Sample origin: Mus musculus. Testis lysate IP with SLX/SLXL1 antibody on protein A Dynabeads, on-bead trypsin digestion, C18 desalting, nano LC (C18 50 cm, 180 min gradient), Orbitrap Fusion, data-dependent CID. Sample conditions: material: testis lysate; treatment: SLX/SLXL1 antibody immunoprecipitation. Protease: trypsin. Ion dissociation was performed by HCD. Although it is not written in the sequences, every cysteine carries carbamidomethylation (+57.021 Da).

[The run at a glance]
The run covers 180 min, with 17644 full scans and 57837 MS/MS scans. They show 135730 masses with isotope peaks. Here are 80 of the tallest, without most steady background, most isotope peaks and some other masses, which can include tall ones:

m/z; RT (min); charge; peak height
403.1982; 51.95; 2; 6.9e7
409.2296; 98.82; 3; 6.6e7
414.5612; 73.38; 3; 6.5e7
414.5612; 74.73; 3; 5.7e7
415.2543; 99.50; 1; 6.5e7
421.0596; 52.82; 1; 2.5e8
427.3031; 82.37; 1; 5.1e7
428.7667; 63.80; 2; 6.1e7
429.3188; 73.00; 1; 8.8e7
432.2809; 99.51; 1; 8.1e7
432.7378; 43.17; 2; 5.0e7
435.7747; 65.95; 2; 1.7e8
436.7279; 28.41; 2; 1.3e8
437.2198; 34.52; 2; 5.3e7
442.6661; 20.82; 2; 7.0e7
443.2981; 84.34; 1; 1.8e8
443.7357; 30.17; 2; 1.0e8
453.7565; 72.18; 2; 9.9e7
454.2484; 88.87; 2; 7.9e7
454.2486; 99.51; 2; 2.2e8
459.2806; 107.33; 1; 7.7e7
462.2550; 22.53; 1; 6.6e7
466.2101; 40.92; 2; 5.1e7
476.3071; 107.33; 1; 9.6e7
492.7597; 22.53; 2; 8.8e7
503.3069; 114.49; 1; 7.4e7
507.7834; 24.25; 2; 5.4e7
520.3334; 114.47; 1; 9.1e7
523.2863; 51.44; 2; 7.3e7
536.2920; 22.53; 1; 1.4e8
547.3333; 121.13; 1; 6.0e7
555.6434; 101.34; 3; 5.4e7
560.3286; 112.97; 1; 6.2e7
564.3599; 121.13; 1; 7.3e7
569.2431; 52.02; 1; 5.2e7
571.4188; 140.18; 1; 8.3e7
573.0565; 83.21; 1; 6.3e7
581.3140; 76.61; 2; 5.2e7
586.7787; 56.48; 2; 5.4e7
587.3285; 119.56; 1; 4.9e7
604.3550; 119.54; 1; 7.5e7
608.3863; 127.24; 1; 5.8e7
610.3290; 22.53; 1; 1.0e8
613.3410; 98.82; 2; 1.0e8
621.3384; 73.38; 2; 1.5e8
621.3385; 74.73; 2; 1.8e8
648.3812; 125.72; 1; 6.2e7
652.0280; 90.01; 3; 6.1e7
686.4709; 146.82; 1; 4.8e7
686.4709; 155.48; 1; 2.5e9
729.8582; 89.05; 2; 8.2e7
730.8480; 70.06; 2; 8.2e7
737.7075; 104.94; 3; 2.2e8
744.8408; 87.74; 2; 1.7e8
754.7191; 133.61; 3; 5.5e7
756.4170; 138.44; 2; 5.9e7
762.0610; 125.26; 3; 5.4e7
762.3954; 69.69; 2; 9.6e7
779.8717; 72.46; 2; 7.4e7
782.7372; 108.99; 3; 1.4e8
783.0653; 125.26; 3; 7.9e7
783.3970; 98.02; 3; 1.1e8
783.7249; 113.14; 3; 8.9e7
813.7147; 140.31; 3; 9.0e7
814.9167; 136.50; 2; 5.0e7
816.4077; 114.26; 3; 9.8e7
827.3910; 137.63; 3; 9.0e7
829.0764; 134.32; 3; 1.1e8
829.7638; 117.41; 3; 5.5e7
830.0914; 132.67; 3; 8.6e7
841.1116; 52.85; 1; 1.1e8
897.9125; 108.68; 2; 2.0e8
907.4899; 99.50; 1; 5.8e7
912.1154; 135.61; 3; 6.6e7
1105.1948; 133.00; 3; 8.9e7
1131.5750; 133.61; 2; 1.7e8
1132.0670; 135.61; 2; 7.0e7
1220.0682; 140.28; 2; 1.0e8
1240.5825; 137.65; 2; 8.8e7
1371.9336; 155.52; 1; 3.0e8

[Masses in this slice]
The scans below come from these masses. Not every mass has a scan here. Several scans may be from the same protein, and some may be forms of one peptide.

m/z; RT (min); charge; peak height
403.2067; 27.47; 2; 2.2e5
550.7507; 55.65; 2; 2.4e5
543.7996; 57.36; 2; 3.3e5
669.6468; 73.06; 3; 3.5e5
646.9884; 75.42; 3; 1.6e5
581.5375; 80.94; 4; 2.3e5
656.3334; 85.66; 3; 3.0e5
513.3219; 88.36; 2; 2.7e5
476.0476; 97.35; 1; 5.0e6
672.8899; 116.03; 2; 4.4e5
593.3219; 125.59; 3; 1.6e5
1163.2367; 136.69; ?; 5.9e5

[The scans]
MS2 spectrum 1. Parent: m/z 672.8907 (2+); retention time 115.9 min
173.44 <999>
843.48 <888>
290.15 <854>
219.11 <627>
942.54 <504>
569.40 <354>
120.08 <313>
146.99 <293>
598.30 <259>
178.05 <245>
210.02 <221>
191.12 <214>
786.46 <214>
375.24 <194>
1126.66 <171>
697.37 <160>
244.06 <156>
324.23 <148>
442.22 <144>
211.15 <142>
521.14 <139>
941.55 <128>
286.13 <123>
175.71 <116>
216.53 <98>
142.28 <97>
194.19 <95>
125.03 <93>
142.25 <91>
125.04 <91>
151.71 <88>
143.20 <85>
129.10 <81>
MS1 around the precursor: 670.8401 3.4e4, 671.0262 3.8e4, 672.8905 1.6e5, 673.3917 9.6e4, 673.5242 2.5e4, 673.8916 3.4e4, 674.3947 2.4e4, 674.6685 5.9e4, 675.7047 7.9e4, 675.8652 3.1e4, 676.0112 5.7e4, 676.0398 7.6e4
Interpreted peaks: 569.40 is y(5), 786.46 is y(7) +GC, 843.48 is y(8) +G, 942.54 is y(9) +V, 1126.66 is y(11) +AL, 219.11 is b(2) +FA, 290.15 is b(3) +A, 129.10 is y(1)-H2O, 191.12 is a(2), 211.15 is PL internal, 324.23 is PLL internal, 120.08 is Imm-F
Ranking:
* FAALVGGCPLLVK | firm
From: ATP-dependent RNA helicase TDRD9 (Tdrd9, Q14BI7)

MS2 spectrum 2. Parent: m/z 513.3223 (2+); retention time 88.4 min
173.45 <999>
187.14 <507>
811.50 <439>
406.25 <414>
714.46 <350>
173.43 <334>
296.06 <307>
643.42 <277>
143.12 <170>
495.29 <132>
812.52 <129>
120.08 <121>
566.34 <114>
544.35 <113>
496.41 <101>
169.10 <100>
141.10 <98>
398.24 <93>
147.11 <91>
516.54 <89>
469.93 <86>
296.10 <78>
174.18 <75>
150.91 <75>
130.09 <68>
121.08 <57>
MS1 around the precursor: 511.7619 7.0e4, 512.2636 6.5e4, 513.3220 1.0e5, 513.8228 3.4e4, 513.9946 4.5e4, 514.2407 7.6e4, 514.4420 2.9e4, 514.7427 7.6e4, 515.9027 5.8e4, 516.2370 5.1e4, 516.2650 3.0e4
Interpreted peaks: 147.11 is y(1) +K, 544.35 is y(5), 643.42 is y(6) +V, 714.46 is y(7) +A, 811.50 is y(8) +P, 406.25 is y(8)^2+, 130.09 is y(1)-NH3, 187.14 is a(2), 141.10 is PA-CO internal, 169.10 is PA internal, 398.24 is AVNL internal, 495.29 is PAVNL internal
Ranking:
* TLPAVNLAVK | firm
From: ATP-dependent RNA helicase TDRD9 (Tdrd9, Q14BI7)

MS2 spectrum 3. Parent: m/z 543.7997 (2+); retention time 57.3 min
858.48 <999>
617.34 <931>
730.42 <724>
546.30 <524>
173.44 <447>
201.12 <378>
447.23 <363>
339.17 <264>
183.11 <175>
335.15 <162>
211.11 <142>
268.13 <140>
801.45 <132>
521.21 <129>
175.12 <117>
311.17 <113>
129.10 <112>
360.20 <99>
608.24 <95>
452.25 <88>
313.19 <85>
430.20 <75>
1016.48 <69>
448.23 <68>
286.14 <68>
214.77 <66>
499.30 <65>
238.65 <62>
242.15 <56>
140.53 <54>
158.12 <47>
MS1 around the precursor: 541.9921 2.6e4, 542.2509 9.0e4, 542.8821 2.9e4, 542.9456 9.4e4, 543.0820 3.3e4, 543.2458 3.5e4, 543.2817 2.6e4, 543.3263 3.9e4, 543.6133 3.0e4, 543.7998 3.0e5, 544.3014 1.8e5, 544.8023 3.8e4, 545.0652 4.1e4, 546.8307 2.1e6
Interpreted peaks: 175.12 is y(1) +R, 360.20 is y(3) +GQ, 447.23 is y(4) +S, 546.30 is y(5) +V, 617.34 is y(6) +A, 730.42 is y(7) +L, 801.45 is y(8) +A, 858.48 is y(9) +G, 286.14 is b(3) +EVG, 430.20 is y(4)-NH3, 211.11 is b(2)-H2O, 268.13 is b(3)-H2O, 339.17 is b(4)-H2O, 452.25 is b(5)-H2O, 201.12 is a(2), 242.15 is GAL internal, 313.19 is GALA internal
Ranking:
* EVGALAVSGQR | firm
From: ATP-dependent RNA helicase TDRD9 (Tdrd9, Q14BI7)

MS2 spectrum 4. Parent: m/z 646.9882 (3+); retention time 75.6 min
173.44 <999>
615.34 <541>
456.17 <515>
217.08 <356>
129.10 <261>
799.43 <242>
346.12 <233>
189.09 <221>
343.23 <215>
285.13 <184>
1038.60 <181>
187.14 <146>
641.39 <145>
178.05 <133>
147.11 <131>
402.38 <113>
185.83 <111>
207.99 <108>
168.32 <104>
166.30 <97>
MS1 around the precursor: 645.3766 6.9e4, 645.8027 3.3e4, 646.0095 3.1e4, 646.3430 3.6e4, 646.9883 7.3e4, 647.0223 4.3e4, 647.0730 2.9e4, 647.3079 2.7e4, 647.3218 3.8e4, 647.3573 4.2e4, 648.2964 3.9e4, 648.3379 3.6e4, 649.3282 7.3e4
Interpreted peaks: 147.11 is y(1) +K, 343.23 is y(3) +PV, 641.39 is y(6) +AQV, 1038.60 is y(10), 217.08 is b(2) +SE, 346.12 is b(3) +E, 129.10 is y(1)-H2O, 189.09 is a(2), 456.17 is PNED internal
Ranking:
* SEEVPNEDPTAQAQVPVK via the M+1 peak | good
From: ATP-dependent RNA helicase TDRD9 (Tdrd9, Q14BI7)

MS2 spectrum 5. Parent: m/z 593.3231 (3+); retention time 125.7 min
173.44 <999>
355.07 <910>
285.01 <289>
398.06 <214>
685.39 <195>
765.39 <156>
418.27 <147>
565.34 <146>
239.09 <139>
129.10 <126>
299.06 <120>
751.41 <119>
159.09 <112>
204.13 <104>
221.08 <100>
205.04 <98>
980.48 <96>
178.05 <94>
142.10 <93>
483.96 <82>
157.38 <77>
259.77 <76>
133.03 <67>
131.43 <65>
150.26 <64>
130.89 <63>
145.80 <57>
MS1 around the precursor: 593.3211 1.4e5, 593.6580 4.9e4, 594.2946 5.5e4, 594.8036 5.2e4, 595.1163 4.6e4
Interpreted peaks: 204.13 is y(2) +GK, 418.27 is y(4) +TI, 565.34 is y(5) +F, 751.41 is y(6) +W, 980.48 is y(8) +ND, 685.39 is b(6), 129.10 is y(1)-H2O, 159.09 is Imm-W
Ranking:
* KLTVDQINDWFTIGK | good
From: ATP-dependent RNA helicase TDRD9 (Tdrd9, Q14BI7)

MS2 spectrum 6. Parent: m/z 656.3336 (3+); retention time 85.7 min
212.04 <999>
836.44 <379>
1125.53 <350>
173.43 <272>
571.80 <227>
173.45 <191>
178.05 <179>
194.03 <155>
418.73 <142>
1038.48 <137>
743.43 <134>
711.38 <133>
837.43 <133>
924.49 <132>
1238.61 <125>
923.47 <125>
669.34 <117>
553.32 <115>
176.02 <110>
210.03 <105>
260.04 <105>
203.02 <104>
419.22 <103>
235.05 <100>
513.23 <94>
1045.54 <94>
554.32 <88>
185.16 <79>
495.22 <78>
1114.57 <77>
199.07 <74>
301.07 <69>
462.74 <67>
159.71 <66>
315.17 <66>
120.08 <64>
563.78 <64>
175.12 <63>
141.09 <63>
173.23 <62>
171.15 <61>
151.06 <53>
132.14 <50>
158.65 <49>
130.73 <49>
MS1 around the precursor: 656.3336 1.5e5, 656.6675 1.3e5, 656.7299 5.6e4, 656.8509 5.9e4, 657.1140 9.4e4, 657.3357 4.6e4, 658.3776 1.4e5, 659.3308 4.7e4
Interpreted peaks: 175.12 is y(1) +R, 553.32 is y(4) +LHQ, 836.44 is y(7) +PAD, 418.73 is y(7)^2+, 923.47 is y(8) +S, 1125.53 is y(10) +SD, 1238.61 is y(11) +I, 669.34 is y(12)^2+ +V, 199.07 is b(2)-H2O, 513.23 is b(5)-H2O, 315.17 is SIN internal
Ranking:
* ESINSVVISDSPADLHQR | good
From: ATP-dependent RNA helicase TDRD9 (Tdrd9, Q14BI7)

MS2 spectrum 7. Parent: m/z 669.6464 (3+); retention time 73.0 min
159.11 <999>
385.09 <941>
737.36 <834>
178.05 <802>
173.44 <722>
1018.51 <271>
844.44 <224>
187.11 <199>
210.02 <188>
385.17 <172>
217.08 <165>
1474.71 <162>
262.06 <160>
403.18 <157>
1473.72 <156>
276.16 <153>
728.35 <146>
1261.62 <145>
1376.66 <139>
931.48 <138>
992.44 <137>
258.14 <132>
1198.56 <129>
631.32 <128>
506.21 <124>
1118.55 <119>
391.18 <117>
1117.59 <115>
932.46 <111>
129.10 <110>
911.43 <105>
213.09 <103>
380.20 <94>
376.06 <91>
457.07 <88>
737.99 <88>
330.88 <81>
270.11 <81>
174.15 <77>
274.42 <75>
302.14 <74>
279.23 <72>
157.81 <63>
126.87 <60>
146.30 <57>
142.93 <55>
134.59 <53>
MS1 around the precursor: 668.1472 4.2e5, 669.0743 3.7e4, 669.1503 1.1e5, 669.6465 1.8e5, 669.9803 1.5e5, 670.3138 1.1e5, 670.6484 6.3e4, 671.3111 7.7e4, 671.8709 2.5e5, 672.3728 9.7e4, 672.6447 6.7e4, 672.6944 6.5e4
Interpreted peaks: 276.16 is y(2) +EK, 391.18 is y(3) +D, 506.21 is y(4) +D, 844.44 is y(7) +PLK, 931.48 is y(8) +S, 1018.51 is y(9) +S, 1117.59 is y(10) +V, 1261.62 is y(12) +GS, 631.32 is y(12)^2+, 1376.66 is y(13) +D, 1473.72 is y(14) +P, 737.36 is y(14)^2+, 187.11 is b(2) +SV, 302.14 is b(3) +D, 403.18 is b(4) +T, 129.10 is y(1)-H2O, 258.14 is y(2)-H2O, 728.35 is y(14)-H2O^2+, 385.17 is b(4)-H2O, 159.11 is a(2), 213.09 is PD internal, 217.08 is DT internal, 270.11 is PDG internal
Ranking:
* SVDTMPDGSVSSPLKDDEK | firm
From: ATP-dependent RNA helicase TDRD9 (Tdrd9, Q14BI7)

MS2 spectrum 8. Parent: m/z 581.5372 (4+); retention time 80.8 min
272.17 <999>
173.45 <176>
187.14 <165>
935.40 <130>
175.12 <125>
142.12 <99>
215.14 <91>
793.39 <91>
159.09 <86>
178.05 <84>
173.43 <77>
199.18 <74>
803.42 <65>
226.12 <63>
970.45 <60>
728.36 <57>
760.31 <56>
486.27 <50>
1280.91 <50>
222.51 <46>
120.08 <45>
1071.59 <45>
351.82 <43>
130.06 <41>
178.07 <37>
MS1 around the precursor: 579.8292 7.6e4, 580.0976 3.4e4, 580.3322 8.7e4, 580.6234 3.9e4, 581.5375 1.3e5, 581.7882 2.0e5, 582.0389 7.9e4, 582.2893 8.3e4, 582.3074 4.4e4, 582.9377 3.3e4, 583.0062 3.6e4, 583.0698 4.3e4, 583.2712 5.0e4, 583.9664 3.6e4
Interpreted peaks: 175.12 is y(1) +R, 272.17 is y(2) +P, 486.27 is y(4) +VD, 215.14 is b(2) +IT, 187.14 is a(2), 226.12 is PQ internal, 159.09 is Imm-W
Ranking:
* ITPQWHEKPYEWNQVDPR | good
From: ATP-dependent RNA helicase TDRD9 (Tdrd9, Q14BI7)

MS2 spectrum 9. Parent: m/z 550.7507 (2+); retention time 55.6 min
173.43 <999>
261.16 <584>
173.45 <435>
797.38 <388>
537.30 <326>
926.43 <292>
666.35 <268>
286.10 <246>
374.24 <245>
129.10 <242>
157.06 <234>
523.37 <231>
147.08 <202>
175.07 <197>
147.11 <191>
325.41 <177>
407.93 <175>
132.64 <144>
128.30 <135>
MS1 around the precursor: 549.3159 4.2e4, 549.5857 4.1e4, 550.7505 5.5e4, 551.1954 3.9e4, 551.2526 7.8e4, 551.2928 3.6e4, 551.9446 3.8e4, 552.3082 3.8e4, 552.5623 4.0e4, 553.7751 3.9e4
Interpreted peaks: 147.11 is y(1) +K, 261.16 is y(2) +N, 374.24 is y(3) +I, 537.30 is y(4) +Y, 666.35 is y(5) +E, 797.38 is y(6) +M, 926.43 is y(7) +E, 175.07 is b(2) +SS, 129.10 is y(1)-H2O, 157.06 is b(2)-H2O, 286.10 is b(3)-H2O, 147.08 is a(2)
Ranking:
* SSEMEYINK | firm
From: ATP-dependent RNA helicase TDRD9 (Tdrd9, Q14BI7)

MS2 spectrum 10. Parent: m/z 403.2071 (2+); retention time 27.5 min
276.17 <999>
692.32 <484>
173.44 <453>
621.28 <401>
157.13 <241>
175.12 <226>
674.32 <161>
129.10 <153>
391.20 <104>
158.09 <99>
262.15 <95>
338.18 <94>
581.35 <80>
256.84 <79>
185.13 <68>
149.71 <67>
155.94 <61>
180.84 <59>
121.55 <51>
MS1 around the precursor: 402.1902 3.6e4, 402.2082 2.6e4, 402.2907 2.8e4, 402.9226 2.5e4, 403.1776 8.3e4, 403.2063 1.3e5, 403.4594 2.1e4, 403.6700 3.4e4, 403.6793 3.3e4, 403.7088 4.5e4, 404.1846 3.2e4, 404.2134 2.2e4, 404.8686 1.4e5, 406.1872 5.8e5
Interpreted peaks: 175.12 is y(1) +R, 276.17 is y(2) +T, 391.20 is y(3) +D, 621.28 is y(5) +TE, 692.32 is y(6) +A, 185.13 is b(2) +IA, 158.09 is y(1)-NH3, 674.32 is y(6)-H2O, 157.13 is a(2)
Ranking:
* IATEDTR | firm
From: ATP-dependent RNA helicase TDRD9 (Tdrd9, Q14BI7)

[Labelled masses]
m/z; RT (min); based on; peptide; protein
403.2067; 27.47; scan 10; IATEDTR; Tdrd9
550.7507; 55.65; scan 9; SSEMEYINK; Tdrd9
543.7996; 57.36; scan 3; EVGALAVSGQR; Tdrd9
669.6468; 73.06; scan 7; SVDTMPDGSVSSPLKDDEK; Tdrd9
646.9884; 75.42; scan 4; SEEVPNEDPTAQAQVPVK via the M+1 peak; Tdrd9
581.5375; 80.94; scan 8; ITPQWHEKPYEWNQVDPR; Tdrd9
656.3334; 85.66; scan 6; ESINSVVISDSPADLHQR; Tdrd9
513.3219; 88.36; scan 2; TLPAVNLAVK; Tdrd9
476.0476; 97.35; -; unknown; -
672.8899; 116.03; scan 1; FAALVGGCPLLVK; Tdrd9
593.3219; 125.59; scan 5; KLTVDQINDWFTIGK; Tdrd9
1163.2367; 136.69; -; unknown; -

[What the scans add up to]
- Scans 1, 2, 3, 4, 5, 6, 7, 8, 9 and 10: 10 peptides of ATP-dependent RNA helicase TDRD9 (Tdrd9, Q14BI7). These scans cover residues 4-18, 44-61, 80-88, 222-228, 572-582, 827-836, 1038-1050, 1108-1126, 1178-1195 and 1337-1354 of its 1383 residues.